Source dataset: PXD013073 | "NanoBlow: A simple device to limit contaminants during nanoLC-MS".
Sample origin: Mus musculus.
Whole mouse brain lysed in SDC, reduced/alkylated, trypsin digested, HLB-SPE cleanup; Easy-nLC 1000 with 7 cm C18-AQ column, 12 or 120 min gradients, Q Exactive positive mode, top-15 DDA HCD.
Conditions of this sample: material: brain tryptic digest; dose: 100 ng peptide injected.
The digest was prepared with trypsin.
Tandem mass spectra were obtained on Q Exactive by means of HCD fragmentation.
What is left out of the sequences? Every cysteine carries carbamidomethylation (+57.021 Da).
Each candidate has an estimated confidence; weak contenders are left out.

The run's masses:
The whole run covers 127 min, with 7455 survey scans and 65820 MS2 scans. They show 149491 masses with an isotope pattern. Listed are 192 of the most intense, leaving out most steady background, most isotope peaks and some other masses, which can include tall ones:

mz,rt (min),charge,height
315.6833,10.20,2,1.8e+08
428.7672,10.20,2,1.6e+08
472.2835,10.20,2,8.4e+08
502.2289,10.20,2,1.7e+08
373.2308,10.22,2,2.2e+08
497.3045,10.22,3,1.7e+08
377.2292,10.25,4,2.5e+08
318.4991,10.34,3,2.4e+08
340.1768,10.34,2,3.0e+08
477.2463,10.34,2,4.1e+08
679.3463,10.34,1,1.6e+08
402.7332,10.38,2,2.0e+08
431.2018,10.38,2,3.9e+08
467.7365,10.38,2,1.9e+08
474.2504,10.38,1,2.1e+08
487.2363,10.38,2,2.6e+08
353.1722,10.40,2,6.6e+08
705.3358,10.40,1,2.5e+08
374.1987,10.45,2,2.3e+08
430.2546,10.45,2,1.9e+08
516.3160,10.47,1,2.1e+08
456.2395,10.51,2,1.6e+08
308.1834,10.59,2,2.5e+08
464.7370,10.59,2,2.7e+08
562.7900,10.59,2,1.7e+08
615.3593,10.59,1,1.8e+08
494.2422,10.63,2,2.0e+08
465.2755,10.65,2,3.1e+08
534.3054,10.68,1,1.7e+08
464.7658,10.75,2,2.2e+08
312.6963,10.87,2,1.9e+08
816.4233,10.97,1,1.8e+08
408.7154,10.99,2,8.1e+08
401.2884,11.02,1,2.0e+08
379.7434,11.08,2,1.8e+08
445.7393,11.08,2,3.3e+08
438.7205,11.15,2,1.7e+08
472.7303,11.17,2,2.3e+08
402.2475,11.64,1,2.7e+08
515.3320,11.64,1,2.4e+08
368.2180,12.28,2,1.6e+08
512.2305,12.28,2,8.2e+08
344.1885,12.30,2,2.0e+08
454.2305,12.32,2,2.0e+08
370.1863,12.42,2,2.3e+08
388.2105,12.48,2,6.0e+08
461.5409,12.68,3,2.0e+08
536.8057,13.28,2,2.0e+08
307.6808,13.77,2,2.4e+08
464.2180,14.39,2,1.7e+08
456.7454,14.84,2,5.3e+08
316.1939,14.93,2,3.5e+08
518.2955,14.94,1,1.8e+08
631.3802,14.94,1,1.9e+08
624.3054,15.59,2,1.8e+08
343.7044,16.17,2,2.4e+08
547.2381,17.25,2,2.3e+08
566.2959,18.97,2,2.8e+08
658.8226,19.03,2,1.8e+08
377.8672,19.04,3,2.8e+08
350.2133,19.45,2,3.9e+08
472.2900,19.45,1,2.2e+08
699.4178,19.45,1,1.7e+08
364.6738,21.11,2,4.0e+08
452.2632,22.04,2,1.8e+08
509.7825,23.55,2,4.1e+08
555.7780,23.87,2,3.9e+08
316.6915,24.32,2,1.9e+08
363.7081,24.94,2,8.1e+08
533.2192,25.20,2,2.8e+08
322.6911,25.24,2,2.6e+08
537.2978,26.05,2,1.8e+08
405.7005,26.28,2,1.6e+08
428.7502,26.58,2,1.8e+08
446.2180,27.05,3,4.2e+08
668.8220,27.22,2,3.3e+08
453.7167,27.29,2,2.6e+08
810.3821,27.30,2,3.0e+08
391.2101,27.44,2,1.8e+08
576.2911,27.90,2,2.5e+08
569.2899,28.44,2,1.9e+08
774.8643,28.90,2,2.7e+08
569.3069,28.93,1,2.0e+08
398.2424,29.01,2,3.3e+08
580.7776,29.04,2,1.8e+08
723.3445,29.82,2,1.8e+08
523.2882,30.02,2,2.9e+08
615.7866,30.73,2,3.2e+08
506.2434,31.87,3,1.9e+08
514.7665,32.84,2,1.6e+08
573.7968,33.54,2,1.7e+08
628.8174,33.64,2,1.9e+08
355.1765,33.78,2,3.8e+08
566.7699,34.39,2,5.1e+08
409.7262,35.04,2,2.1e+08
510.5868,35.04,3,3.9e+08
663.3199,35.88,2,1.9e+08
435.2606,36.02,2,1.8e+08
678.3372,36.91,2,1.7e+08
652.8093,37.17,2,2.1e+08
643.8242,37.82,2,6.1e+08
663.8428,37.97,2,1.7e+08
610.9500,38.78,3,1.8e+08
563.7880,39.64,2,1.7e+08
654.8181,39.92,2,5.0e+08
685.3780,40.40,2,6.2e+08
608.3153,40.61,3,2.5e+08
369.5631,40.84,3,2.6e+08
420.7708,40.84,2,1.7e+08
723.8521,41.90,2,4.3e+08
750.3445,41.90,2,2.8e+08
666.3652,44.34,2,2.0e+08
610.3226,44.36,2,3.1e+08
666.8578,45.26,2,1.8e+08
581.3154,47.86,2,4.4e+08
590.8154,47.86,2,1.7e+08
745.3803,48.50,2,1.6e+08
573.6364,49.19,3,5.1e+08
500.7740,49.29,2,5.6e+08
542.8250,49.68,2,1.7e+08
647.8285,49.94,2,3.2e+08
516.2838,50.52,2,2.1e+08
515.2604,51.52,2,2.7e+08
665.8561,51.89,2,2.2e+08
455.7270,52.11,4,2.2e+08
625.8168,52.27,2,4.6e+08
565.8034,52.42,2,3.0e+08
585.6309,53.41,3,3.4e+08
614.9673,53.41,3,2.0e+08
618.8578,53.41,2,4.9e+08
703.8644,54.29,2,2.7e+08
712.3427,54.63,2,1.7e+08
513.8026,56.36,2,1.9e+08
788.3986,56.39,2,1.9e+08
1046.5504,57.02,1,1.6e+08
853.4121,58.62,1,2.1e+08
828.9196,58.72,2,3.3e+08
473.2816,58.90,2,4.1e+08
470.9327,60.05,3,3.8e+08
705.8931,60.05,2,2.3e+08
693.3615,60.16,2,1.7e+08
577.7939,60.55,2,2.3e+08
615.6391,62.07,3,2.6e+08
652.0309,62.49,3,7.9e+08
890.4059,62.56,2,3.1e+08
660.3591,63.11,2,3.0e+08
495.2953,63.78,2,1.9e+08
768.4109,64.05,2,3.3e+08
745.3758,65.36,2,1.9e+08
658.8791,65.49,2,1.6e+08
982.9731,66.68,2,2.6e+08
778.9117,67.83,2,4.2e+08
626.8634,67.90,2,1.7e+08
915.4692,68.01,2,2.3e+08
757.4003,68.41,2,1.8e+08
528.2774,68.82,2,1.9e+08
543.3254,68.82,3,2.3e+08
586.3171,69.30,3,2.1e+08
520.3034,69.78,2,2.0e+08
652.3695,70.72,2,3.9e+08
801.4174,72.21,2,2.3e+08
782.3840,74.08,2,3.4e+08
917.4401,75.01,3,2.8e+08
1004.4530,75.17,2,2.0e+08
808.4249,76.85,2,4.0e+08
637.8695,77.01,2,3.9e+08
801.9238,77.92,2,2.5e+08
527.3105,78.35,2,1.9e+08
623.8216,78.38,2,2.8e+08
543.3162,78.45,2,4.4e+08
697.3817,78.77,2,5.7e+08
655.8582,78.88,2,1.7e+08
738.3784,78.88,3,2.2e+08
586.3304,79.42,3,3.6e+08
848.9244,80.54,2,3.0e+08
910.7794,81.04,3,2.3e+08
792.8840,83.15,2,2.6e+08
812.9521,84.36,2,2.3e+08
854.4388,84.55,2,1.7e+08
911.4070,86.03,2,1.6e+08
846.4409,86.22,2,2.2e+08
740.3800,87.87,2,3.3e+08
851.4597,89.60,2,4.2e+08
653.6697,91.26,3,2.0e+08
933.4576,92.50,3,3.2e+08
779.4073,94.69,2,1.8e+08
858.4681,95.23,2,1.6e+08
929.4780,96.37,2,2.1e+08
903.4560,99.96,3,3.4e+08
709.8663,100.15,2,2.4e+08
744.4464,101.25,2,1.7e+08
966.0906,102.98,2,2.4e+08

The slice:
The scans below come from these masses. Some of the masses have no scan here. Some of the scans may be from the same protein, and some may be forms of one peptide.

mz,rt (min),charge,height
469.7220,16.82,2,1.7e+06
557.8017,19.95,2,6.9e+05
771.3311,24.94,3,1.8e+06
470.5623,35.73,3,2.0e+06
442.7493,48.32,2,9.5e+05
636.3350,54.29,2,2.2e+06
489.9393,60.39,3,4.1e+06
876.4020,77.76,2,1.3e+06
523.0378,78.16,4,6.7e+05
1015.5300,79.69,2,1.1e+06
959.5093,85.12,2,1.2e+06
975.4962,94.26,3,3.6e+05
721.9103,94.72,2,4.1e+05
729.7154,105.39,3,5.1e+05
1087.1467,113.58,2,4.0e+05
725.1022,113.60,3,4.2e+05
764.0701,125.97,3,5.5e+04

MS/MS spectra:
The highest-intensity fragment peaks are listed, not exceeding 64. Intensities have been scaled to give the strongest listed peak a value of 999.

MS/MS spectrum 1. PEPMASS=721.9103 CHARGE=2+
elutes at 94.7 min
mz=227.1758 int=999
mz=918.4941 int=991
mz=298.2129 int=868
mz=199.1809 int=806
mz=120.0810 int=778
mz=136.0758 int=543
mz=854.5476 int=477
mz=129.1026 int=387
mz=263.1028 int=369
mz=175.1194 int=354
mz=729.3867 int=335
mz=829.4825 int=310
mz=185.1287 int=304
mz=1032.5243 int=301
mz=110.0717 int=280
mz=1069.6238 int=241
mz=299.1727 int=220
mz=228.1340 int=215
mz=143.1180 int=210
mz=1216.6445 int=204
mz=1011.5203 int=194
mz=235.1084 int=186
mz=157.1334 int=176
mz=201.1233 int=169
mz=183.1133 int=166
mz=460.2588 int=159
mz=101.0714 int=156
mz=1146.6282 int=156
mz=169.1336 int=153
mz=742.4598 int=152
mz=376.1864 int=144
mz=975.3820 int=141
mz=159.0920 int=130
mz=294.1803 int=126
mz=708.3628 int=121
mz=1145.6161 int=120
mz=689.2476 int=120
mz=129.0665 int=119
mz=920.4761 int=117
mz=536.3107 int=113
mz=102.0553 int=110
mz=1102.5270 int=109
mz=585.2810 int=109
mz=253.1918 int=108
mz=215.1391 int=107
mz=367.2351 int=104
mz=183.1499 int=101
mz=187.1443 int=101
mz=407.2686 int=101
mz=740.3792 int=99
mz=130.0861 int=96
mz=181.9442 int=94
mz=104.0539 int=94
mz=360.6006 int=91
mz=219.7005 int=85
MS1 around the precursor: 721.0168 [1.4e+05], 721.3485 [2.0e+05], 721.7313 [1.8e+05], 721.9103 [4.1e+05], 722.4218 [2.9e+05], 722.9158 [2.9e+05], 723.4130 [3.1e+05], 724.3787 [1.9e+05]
Fragment ions:
294.1803 y2
407.2686 y3
536.3107 y4
918.4941 y8
1032.5243 y9
1145.6161 y10
1216.6445 y11
227.1758 b2
298.2129 b3
129.1026 y1-H2O
130.0861 y1-NH3
199.1809 a2
157.1334 LA-CO internal
185.1287 LA internal
228.1340 LN internal
299.1727 ALN internal
102.0553 imm. E
120.0810 imm. F
1146.6282 y10 isotope
Assignment: LLALNPDAVELFK (0.90)
From: Ubiquitin-associated domain-containing protein 1 (Ubac1, Q8VDI7)

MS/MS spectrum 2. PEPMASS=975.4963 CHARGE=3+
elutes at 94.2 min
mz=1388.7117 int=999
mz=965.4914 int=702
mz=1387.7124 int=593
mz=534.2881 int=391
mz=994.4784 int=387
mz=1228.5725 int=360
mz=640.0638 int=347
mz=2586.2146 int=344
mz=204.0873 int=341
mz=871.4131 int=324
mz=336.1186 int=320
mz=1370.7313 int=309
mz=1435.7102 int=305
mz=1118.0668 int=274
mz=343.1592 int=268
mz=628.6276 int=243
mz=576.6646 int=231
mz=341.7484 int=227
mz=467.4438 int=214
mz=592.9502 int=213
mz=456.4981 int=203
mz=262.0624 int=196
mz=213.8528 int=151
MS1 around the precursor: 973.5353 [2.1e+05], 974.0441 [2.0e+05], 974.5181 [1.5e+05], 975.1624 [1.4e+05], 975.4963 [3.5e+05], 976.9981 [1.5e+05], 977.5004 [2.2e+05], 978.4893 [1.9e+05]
Fragment ions:
965.4914 y19 2+
994.4784 b8
1228.5725 b10
Assignment: TYHDLRHAFSPVASVESASGETLHSPK via the M+1 peak (0.60)
From: Alpha-2-HS-glycoprotein (Ahsg, P29699), if the peptide is right

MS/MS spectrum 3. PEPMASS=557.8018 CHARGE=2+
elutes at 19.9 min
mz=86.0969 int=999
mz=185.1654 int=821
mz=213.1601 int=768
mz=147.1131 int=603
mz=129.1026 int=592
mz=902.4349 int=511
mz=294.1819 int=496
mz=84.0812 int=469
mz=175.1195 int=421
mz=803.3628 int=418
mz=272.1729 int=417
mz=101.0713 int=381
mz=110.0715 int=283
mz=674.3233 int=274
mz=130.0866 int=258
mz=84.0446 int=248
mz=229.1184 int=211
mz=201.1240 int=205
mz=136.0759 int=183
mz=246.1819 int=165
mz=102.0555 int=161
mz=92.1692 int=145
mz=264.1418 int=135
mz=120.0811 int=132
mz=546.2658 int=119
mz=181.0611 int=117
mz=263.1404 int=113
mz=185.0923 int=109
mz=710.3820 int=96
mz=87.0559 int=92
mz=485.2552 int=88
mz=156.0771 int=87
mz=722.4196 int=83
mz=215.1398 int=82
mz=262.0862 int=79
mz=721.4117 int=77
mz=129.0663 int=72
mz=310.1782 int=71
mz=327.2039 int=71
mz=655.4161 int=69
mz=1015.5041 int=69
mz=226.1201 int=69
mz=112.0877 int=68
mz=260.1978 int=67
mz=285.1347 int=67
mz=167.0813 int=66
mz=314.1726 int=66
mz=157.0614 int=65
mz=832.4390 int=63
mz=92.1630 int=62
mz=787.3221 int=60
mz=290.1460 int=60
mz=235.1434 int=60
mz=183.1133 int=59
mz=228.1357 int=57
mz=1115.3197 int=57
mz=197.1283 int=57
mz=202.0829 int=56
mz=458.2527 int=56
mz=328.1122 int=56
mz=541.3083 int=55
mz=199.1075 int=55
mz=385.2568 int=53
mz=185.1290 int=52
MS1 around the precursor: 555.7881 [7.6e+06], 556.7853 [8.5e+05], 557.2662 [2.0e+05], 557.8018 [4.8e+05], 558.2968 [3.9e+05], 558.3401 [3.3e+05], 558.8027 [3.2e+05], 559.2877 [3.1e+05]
Fragment ions:
175.1195 y1
290.1460 y2
546.2658 y4
674.3233 y5
803.3628 y6
902.4349 y7
213.1601 b2
185.1654 a2
84.0446 imm. E-H2O
86.0969 imm. L/I
101.0713 imm. Q
102.0555 imm. E
112.0877 imm. R-NH3
Assignment: VLVEQQQDR (0.99)
From: Protein DDI1 homolog 2 (Ddi2, A2ADY9)

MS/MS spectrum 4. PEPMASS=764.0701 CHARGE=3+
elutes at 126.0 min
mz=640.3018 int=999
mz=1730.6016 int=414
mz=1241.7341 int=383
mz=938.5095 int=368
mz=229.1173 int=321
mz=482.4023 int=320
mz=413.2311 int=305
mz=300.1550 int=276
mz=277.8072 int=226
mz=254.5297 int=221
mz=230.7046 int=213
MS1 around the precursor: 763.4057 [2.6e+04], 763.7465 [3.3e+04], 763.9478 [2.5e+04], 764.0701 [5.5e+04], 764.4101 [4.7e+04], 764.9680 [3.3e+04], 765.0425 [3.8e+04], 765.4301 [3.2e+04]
Fragment ions:
640.3018 y12 2+
229.1173 b2
300.1550 b3
Assignment: VEAILEKVQGLEQAVDSFEGK via the M+1 peak (0.35); or VEAILEKVQGLEQ[Deamidated]AVDSFEGK (0.15); or VEAILEKVQ[Deamidated]GLEQAVDSFEGK (0.10)
The extra dalton could be deamidation or an isotope peak.
From: BAG family molecular chaperone regulator 3 (Bag3, Q9JLV1), if the peptide is right

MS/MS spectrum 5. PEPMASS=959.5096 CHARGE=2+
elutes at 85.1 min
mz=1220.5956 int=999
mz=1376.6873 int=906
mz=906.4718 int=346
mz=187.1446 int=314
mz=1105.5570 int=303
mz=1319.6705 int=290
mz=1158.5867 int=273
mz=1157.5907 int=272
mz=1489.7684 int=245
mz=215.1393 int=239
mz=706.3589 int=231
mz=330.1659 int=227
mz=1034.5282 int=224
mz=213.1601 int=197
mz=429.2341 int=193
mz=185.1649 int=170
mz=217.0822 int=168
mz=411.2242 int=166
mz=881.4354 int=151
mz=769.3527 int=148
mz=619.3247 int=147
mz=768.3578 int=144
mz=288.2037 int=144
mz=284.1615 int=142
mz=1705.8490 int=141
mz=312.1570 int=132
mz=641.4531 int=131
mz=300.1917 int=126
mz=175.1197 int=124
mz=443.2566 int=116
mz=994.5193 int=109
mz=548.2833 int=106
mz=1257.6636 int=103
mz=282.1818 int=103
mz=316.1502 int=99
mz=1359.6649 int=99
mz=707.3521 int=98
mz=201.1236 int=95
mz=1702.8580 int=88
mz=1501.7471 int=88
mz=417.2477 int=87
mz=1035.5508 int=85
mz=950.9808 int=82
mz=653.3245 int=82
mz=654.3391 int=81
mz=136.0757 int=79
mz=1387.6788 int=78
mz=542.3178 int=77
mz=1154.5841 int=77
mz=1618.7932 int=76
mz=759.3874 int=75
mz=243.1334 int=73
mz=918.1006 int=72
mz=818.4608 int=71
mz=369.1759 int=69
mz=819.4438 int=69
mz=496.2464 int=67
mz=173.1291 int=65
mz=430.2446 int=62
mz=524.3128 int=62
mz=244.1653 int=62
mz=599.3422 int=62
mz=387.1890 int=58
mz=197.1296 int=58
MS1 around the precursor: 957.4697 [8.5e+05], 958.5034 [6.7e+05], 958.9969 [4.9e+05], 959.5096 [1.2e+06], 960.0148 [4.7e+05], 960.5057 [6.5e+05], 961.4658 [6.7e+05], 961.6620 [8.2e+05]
Fragment ions:
175.1197 y1
288.2037 y2
417.2477 y3
548.2833 y4
619.3247 y5
706.3589 y6
819.4438 y7
906.4718 y8
1034.5282 y9
1105.5570 y10
1220.5956 y11
1319.6705 y12
1376.6873 y13
1489.7684 y14
1618.7932 y15
1705.8490 y16
213.1601 b2
300.1917 b3
429.2341 b4
542.3178 b5
599.3422 b6
1501.7471 b15
1359.6649 y13-NH3
282.1818 b3-H2O
411.2242 b4-H2O
524.3128 b5-H2O
994.5193 b10-H2O
185.1649 a2
950.9808 prec-NH3 2+
173.1291 LS-CO internal
201.1236 LS internal
217.0822 SE internal
243.1334 EL internal
312.1570 LSE-H2O internal
330.1659 LSE internal
387.1890 SELG internal
Assignment: VLSELGVDAQSLSAMEIR (0.99)
From: Isoleucine--tRNA ligase, mitochondrial (Iars2, Q8BIJ6)
Probably mixed in: TLSLDEVYLIDSGAQYK (2+, m/z 958.00): b2 215.1393, y6 653.3245, y7 768.3578, y8 881.4354, y10 1157.5907

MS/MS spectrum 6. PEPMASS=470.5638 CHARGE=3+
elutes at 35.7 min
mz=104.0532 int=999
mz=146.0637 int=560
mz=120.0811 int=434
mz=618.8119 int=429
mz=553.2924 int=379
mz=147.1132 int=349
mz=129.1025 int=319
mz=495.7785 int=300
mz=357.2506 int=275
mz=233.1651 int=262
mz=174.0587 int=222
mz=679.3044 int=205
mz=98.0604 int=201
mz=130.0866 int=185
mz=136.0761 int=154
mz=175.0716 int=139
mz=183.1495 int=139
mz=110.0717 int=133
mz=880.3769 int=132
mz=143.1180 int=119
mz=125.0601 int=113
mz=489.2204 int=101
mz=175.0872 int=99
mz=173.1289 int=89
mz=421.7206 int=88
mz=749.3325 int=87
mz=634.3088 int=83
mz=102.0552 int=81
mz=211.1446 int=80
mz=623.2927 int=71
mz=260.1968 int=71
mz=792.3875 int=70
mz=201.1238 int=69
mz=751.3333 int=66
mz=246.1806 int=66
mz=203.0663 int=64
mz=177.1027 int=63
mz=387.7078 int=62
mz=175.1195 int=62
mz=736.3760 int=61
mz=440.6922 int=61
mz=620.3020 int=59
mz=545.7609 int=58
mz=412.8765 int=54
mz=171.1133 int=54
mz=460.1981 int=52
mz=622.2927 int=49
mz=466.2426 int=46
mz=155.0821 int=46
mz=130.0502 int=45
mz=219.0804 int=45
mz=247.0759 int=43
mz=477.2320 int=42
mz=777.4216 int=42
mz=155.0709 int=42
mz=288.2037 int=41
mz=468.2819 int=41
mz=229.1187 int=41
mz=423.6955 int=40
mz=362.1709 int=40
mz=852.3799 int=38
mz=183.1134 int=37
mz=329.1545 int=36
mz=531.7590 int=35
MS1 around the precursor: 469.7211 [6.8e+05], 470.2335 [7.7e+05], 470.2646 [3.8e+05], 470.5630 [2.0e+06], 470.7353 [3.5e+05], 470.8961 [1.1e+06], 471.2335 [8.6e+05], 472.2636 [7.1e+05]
Fragment ions: nothing assigned
Assignment: none found

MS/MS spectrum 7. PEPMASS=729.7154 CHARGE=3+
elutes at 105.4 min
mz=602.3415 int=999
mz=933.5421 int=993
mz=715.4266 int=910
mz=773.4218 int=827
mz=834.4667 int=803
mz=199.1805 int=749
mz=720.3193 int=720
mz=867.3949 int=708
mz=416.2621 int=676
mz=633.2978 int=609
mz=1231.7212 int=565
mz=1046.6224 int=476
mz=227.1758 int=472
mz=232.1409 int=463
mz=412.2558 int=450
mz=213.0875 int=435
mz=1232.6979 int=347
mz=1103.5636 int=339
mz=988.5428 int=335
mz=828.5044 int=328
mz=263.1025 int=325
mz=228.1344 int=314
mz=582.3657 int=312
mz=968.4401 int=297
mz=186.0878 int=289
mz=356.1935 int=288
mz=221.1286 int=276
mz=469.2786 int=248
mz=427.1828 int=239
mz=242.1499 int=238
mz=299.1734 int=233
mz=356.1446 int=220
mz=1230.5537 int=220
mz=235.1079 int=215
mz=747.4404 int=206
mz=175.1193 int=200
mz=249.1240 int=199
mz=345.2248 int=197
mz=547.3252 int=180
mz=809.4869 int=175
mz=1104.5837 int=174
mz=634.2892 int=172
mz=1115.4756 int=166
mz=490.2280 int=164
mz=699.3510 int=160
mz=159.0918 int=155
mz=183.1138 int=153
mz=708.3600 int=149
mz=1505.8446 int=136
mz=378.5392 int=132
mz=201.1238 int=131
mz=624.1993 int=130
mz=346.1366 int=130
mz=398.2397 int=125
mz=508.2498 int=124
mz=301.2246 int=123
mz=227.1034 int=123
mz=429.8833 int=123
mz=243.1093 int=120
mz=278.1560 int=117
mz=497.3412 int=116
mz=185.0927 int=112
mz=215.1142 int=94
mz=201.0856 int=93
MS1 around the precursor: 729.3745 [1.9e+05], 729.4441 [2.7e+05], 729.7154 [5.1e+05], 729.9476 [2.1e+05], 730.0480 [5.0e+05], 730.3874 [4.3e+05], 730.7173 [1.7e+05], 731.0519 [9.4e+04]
Fragment ions:
175.1193 y1
232.1409 y2
345.2248 y3
416.2621 y4
602.3415 y5
715.4266 y6
828.5044 y7
988.5428 y8
1103.5636 y9
773.4218 b7
215.1142 y2-NH3
699.3510 y12-NH3 2+
242.1499 AIG internal
427.1828 PDVD internal
159.0918 imm. W
Assignment: KPTTTMIPDVDCLLWAIGR (0.99)
From: Glutathione reductase, mitochondrial (Gsr, P47791)
Probably mixed in: LIGQIVSSITASLR (2+, m/z 729.44): b2 227.1758, b4 412.2558, y7 747.4404, y8 834.4667, y9 933.5421, y10 1046.6224

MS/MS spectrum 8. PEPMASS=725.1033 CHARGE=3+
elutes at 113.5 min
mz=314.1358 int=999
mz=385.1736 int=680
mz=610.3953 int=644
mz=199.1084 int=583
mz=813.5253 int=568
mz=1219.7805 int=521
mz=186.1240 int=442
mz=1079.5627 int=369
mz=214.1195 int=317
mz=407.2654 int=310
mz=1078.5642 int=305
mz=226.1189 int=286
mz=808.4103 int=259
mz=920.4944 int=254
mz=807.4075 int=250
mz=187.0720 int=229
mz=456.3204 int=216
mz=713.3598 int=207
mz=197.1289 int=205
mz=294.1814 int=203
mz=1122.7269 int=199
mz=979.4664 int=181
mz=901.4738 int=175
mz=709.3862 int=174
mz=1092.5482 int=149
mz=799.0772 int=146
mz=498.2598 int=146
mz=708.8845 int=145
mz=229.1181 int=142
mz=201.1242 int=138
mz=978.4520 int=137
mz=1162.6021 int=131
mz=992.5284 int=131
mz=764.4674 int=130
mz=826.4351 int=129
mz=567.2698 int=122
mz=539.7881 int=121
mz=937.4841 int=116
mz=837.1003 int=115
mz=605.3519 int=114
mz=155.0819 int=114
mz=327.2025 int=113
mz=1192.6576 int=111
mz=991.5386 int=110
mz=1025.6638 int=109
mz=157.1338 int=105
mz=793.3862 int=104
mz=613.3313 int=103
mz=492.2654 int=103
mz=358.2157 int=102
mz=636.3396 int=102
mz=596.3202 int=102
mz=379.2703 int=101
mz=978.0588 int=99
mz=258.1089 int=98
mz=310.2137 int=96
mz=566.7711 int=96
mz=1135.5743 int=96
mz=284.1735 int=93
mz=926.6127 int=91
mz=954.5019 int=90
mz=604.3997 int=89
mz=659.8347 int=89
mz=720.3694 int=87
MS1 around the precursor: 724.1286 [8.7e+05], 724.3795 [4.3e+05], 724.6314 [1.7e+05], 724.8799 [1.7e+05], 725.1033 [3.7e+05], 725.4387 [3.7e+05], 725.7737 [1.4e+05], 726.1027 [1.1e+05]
Fragment ions:
456.3204 y4
813.5253 y7
407.2654 y7 2+
926.6127 y8
1025.6638 y9
1122.7269 y10
1219.7805 y11
610.3953 y11 2+
214.1195 b2
327.2025 b3
713.3598 b7
826.4351 b8
954.5019 b9
937.4841 b9-NH3
186.1240 a2
294.1814 PPV internal
310.2137 PVI internal
358.2157 PLF internal
Assignment: NVLSGQNLQPPVIPLFPVIK (0.99)
From: Rap guanine nucleotide exchange factor 2 (Rapgef2, Q8CHG7)

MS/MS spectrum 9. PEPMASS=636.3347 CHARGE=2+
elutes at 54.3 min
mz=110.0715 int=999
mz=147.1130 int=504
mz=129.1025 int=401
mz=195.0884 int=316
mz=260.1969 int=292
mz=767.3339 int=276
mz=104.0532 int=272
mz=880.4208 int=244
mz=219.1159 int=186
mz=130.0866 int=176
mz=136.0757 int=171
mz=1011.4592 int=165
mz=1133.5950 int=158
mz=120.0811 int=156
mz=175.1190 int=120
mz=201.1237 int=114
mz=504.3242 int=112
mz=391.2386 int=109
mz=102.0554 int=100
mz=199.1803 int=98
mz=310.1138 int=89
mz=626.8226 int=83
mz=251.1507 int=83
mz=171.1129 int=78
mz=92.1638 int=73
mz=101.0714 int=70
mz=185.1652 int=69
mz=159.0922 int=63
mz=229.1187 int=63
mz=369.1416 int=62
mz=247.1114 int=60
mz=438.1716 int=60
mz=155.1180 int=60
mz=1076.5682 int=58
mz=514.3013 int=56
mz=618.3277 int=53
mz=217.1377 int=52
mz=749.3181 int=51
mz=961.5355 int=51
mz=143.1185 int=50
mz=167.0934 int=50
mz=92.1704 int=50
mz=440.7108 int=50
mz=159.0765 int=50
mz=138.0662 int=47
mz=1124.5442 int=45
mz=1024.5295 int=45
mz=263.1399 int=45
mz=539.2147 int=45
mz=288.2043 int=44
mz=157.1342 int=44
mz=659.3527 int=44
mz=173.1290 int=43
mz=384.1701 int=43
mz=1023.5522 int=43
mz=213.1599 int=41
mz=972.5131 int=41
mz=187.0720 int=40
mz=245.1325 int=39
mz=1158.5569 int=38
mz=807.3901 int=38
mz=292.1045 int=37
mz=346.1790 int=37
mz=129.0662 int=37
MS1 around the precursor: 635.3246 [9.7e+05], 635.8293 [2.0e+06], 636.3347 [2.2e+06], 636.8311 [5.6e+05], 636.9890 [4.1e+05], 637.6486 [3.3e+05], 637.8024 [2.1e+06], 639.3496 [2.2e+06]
Fragment ions:
147.1130 y1
260.1969 y2
391.2386 y3
504.3242 y4
961.5355 y9
1076.5682 y10
1133.5950 y11
195.0884 b2
310.1138 b3
438.1716 b5
539.2147 b6
767.3339 b8
384.1701 b8 2+
880.4208 b9
440.7108 b9 2+
1011.4592 b10
1124.5442 b11
129.1025 y1-H2O
130.0866 y1-NH3
292.1045 b3-H2O
749.3181 b8-H2O
167.0934 a2
626.8226 prec-H2O 2+
101.0714 GA-CO internal
129.0662 GA internal
201.1237 LD-CO internal
217.1377 IM-CO internal
229.1187 LD internal
245.1325 IM internal
104.0532 imm. M
110.0715 imm. H
Assignment: HGDGATLDIMLK via the M+1 peak (0.90)
From: Puromycin-sensitive aminopeptidase (Npepps, Q11011)

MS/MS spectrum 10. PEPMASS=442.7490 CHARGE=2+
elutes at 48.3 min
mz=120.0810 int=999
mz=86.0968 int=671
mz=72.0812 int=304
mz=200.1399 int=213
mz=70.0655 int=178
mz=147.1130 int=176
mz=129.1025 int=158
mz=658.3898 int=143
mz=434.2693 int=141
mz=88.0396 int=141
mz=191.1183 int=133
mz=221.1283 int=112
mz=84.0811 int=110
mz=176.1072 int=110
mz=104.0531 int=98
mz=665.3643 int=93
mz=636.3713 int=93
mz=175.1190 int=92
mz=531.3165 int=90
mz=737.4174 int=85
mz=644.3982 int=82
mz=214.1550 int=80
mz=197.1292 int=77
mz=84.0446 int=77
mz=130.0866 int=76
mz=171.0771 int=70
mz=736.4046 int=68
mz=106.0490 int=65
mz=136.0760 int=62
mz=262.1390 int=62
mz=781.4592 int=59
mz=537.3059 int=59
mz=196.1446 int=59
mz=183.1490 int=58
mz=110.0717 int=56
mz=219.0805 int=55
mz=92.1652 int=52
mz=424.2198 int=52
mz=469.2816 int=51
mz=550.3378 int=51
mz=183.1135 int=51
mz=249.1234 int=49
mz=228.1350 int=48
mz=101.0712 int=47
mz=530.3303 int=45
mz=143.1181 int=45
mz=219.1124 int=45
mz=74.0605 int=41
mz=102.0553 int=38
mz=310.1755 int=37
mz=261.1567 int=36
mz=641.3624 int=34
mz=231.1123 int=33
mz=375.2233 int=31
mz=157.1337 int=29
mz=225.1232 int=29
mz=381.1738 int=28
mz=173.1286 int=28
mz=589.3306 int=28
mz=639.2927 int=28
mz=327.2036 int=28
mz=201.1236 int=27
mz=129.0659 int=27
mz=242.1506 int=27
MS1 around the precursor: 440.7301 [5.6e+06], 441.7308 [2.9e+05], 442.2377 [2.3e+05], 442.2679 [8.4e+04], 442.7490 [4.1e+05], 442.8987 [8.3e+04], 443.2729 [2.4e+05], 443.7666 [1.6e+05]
Fragment ions:
147.1130 y1
310.1755 y2
424.2198 y3
537.3059 y4
636.3713 y5
737.4174 y6
249.1234 b2
129.1025 y1-H2O
130.0866 y1-NH3
231.1123 b2-H2O
221.1283 a2
173.1286 TV-CO internal
183.1135 TV-H2O internal
200.1399 LN-CO internal
201.1236 TV internal
228.1350 LN internal
327.2036 VLN internal
72.0812 imm. V
74.0605 imm. T
84.0811 imm. K-NH3
86.0968 imm. L/I
120.0810 imm. F
136.0760 imm. Y
Assignment: FTVLNYK (0.99)
From: Prostaglandin reductase 2 (Ptgr2, Q8VDQ1)

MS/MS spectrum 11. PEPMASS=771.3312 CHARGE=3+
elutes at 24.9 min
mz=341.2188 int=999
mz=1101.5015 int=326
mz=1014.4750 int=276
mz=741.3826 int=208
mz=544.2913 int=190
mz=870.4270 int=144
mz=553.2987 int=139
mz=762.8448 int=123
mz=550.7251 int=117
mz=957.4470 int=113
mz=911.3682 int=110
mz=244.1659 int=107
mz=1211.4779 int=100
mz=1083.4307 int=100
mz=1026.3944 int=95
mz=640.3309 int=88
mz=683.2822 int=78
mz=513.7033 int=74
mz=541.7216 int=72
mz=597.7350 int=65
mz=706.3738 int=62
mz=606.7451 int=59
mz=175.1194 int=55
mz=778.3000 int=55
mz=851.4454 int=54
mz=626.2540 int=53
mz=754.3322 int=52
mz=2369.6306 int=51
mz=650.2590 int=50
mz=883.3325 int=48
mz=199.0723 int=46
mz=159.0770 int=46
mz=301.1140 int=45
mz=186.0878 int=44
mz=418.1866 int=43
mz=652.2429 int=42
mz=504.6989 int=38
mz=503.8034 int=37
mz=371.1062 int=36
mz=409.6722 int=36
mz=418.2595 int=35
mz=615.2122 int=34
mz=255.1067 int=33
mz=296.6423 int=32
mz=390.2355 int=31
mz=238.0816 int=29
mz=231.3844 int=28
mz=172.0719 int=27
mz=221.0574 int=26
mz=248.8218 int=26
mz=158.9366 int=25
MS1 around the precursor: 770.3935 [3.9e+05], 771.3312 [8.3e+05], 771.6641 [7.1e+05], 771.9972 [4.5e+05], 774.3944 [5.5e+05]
Fragment ions:
244.1659 y2
341.2188 y3
553.2987 y5
640.3309 y6
741.3826 y7
870.4270 y8
957.4470 y9
1014.4750 y10
1101.5015 y11
159.0770 b2
626.2540 b6
683.2822 b7
911.3682 b9
1026.3944 b10
513.7033 b10 2+
1211.4779 b12
504.6989 b10-H2O 2+
597.7350 b12-NH3 2+
172.0719 NG internal
186.0878 GQ internal
301.1140 DGQ internal
Assignment: TGSEHNGPMDGQSGSETSPDPPK (0.99)
From: Heat shock 70 kDa protein 4L (Hspa4l, P48722)

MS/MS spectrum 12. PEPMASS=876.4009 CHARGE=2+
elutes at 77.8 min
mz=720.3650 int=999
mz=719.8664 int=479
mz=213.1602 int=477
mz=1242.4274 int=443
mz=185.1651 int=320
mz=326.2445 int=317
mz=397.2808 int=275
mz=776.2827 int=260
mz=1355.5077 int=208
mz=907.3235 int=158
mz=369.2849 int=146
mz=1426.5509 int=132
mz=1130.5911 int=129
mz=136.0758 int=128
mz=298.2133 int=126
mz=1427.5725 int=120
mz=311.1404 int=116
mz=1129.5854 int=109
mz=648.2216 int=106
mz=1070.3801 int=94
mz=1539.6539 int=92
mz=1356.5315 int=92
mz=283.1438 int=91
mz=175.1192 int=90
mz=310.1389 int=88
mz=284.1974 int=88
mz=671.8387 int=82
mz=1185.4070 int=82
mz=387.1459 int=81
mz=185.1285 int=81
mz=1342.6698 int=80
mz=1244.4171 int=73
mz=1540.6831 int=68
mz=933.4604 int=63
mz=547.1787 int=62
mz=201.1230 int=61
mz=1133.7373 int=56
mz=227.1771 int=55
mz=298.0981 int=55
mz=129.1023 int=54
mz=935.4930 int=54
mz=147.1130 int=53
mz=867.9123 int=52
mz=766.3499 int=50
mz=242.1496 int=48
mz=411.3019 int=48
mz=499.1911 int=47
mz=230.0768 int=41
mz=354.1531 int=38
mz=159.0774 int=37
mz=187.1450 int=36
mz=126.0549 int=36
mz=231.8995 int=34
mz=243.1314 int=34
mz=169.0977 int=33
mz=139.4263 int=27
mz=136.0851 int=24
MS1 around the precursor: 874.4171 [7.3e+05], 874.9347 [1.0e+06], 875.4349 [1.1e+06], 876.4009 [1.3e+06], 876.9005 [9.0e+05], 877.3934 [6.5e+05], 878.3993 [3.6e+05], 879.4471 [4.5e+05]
Fragment ions:
387.1459 y3
547.1787 y4
648.2216 y5
776.2827 y7
907.3235 y8
1070.3801 y9
1185.4070 y10
1242.4274 y11
1355.5077 y12
1426.5509 y13
1539.6539 y14
213.1602 b2
326.2445 b3
397.2808 b4
185.1651 a2
369.2849 a4
185.1285 LA internal
227.1771 IL internal
242.1496 ALG internal
298.0981 CH internal
298.2133 ILA internal
136.0758 imm. Y
Assignment: VILALGDYMGATCHAC (0.99)
From: Eukaryotic initiation factor 4A-II (Eif4a2, P10630)

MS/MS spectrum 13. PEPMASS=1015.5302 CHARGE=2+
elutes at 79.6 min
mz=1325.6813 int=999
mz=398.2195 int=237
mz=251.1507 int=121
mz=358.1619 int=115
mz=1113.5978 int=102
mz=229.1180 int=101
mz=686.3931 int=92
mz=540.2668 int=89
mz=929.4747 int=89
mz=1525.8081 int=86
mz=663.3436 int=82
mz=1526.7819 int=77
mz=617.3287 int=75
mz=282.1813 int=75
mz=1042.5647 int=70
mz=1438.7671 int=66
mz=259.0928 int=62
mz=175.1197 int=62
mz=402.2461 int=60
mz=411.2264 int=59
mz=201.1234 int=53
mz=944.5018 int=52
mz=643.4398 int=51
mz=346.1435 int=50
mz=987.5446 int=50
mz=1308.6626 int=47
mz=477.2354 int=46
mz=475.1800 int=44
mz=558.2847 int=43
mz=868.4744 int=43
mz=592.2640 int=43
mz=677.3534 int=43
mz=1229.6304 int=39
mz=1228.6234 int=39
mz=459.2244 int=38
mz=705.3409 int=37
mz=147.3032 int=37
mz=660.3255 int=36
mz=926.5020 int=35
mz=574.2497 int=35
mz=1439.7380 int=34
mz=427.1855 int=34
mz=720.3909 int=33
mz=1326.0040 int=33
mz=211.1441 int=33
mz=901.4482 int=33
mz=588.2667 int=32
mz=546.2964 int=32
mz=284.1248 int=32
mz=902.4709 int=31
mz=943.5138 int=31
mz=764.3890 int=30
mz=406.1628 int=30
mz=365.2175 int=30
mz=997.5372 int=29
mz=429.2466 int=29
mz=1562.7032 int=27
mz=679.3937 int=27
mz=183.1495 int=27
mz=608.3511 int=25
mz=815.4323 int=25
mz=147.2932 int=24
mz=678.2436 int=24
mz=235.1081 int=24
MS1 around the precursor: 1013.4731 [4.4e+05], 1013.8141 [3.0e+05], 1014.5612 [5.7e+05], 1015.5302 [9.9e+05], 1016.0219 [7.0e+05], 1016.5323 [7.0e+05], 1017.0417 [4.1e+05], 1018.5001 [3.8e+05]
Fragment ions:
175.1197 y1
402.2461 y3
686.3931 y6
815.4323 y7
929.4747 y8
1042.5647 y9
1113.5978 y10
1228.6234 y11
1325.6813 y12
663.3436 y12 2+
1438.7671 y13
1525.8081 y14
901.4482 y16 2+
229.1180 b2
358.1619 b3
592.2640 b5
705.3409 b6
1308.6626 y12-NH3
574.2497 b5-H2O
201.1234 a2
677.3534 a6
183.1495 LP-CO internal
211.1441 LP internal
235.1081 FS internal
259.0928 EE internal
284.1248 PDA internal
406.1628 EEF internal
477.2354 EFSL internal
1229.6304 y11 isotope
Assignment: VEEFSLPDALNEGQVQVR (0.90)
From: Prostaglandin reductase 2 (Ptgr2, Q8VDQ1)

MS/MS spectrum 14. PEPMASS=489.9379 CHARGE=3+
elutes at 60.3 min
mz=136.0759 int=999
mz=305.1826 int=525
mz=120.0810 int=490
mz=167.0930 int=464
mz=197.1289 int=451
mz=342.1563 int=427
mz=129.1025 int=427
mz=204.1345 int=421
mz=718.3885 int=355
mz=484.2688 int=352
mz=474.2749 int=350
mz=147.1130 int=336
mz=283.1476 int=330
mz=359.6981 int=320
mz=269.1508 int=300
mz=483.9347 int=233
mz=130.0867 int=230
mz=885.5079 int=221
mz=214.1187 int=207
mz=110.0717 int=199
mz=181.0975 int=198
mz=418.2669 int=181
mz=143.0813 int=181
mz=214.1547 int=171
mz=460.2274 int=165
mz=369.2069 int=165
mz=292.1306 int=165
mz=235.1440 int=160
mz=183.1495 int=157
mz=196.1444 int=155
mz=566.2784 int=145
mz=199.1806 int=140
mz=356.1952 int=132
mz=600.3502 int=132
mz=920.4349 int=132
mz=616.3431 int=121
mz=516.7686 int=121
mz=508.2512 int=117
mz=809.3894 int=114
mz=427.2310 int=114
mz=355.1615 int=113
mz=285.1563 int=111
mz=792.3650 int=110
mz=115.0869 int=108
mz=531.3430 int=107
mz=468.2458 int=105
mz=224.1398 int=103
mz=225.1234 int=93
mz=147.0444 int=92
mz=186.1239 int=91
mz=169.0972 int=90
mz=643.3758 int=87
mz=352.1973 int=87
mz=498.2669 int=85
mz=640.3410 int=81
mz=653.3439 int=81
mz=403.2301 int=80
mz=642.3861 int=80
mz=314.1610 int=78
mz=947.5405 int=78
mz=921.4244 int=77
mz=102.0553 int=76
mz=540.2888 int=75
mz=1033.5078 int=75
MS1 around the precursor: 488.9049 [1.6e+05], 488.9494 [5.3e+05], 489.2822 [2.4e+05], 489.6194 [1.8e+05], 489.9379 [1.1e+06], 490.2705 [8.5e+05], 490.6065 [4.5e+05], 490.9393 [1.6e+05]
Fragment ions:
143.0813 b2
214.1187 b3
285.1563 b4
356.1952 b5
427.2310 b6
498.2669 b7
640.3410 b9
115.0869 a2
186.1239 a3
483.9347 prec-H2O 3+
484.2688 prec-NH3 3+
Assignment: AAAAAAAAAAAARAAAAR (0.90)
From: RRM domain-containing protein (Setd1b, Q3URP1)

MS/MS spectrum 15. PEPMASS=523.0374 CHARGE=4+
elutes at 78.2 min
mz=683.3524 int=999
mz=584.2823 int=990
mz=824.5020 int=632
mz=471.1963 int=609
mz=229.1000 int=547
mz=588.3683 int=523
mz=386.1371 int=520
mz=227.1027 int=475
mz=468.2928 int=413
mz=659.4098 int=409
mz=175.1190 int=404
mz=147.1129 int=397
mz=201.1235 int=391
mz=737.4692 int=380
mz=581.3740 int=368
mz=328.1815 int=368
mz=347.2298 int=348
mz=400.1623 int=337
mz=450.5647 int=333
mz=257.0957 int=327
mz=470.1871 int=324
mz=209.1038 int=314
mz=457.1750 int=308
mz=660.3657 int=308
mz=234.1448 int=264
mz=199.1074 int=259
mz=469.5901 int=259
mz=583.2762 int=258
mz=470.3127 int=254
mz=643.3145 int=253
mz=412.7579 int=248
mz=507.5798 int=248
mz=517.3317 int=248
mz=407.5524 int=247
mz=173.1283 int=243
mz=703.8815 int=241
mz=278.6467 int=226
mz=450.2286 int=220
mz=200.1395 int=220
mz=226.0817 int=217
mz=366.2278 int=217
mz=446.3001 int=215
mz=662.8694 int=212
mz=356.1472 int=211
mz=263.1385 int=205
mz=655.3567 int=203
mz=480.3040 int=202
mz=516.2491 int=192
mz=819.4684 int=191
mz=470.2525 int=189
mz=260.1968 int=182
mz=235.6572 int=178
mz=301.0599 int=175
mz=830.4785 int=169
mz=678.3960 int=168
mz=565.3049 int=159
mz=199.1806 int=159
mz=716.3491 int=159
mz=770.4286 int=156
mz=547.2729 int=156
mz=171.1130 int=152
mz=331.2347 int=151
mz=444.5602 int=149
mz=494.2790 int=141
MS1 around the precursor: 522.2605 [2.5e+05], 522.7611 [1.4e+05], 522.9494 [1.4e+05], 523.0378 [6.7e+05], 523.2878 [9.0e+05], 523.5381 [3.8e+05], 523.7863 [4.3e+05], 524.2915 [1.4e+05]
Fragment ions:
147.1129 y1
260.1968 y2
331.2347 y3
468.2928 y4
581.3740 y5
737.4692 y7
824.5020 y8
412.7579 y8 2+
655.3567 y12 2+
703.8815 y13 2+
469.5901 y13 3+
400.1623 b3
471.1963 b4
584.2823 b5
683.3524 b6
356.1472 PEE internal
470.1871 PEEN internal
583.2762 PEENI internal
Assignment: FDHALVPEENISGVIHALK (0.99)
From: Cytosolic arginine sensor for mTORC1 subunit 2 (Castor2, Q8CAB8)

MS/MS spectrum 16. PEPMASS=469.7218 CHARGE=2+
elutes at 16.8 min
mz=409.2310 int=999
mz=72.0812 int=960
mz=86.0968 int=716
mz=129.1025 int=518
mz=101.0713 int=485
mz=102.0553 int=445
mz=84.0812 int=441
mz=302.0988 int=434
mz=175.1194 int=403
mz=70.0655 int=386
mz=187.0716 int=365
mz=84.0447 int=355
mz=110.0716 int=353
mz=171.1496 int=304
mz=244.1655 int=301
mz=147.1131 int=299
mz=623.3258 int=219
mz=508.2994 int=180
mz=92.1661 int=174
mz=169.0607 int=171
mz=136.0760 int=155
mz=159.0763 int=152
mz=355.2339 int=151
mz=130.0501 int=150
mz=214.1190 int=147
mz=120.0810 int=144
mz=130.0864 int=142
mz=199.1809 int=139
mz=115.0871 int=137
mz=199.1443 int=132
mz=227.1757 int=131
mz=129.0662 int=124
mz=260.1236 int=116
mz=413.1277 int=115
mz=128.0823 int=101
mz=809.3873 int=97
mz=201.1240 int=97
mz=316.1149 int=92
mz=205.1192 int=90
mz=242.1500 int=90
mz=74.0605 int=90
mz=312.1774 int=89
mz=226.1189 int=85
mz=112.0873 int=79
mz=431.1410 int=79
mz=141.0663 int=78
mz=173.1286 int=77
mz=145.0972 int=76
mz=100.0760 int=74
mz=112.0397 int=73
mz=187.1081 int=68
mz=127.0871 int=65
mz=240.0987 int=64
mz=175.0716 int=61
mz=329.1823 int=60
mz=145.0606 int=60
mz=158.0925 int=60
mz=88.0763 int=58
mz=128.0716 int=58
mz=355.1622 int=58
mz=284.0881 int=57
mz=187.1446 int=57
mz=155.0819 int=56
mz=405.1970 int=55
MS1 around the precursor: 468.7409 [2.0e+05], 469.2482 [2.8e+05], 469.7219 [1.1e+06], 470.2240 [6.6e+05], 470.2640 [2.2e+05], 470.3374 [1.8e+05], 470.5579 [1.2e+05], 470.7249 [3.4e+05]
Fragment ions:
175.1194 y1
312.1774 y2
409.2310 y3
508.2994 y4
623.3258 y5
809.3873 y7
405.1970 y7 2+
130.0501 b1
187.0716 b2
316.1149 b3
431.1410 b4
158.0925 y1-NH3
169.0607 b2-H2O
413.1277 b4-H2O
102.0553 a1
159.0763 a2
284.0881 GED-H2O internal
302.0988 GED internal
70.0655 imm. P
72.0812 imm. V
84.0447 imm. E-H2O
110.0716 imm. H
112.0873 imm. R-NH3
Assignment: [Acetyl]-SGEDVPHR (0.99)
From: 26S proteasome non-ATPase regulatory subunit 9 (Psmd9, Q9CR00)

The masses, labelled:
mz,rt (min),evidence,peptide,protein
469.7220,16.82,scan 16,[Acetyl]-SGEDVPHR,Psmd9
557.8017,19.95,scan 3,VLVEQQQDR,Ddi2
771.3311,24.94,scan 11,TGSEHNGPMDGQSGSETSPDPPK,Hspa4l
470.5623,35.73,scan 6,unlabelled,-
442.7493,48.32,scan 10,FTVLNYK,Ptgr2
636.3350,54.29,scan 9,HGDGATLDIMLK via the M+1 peak,Npepps
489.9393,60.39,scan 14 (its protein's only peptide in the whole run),AAAAAAAAAAAARAAAAR,Setd1b (rests on one peptide)
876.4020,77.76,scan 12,VILALGDYMGATCHAC,Eif4a2
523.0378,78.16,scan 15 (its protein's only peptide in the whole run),FDHALVPEENISGVIHALK,Castor2 (rests on one peptide)
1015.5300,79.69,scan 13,VEEFSLPDALNEGQVQVR,Ptgr2
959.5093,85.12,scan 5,VLSELGVDAQSLSAMEIR,Iars2
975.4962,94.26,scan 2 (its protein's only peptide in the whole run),TYHDLRHAFSPVASVESASGETLHSPK via the M+1 peak (uncertain),"Ahsg, if the peptide is right (rests on one peptide)"
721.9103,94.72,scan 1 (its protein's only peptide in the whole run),LLALNPDAVELFK,Ubac1 (rests on one peptide)
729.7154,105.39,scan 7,KPTTTMIPDVDCLLWAIGR,Gsr
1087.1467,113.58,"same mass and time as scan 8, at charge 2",NVLSGQNLQPPVIPLFPVIK,Rapgef2
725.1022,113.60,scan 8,NVLSGQNLQPPVIPLFPVIK,Rapgef2
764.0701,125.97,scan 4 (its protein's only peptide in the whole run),VEAILEKVQGLEQAVDSFEGK via the M+1 peak (only a guess),"Bag3, if the peptide is right (rests on one peptide)"

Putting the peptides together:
- Scans 10 and 13: 2 peptides of Prostaglandin reductase 2 (Ptgr2, Q8VDQ1). These scans cover residues 25-42 and 287-293 of its 351 residues.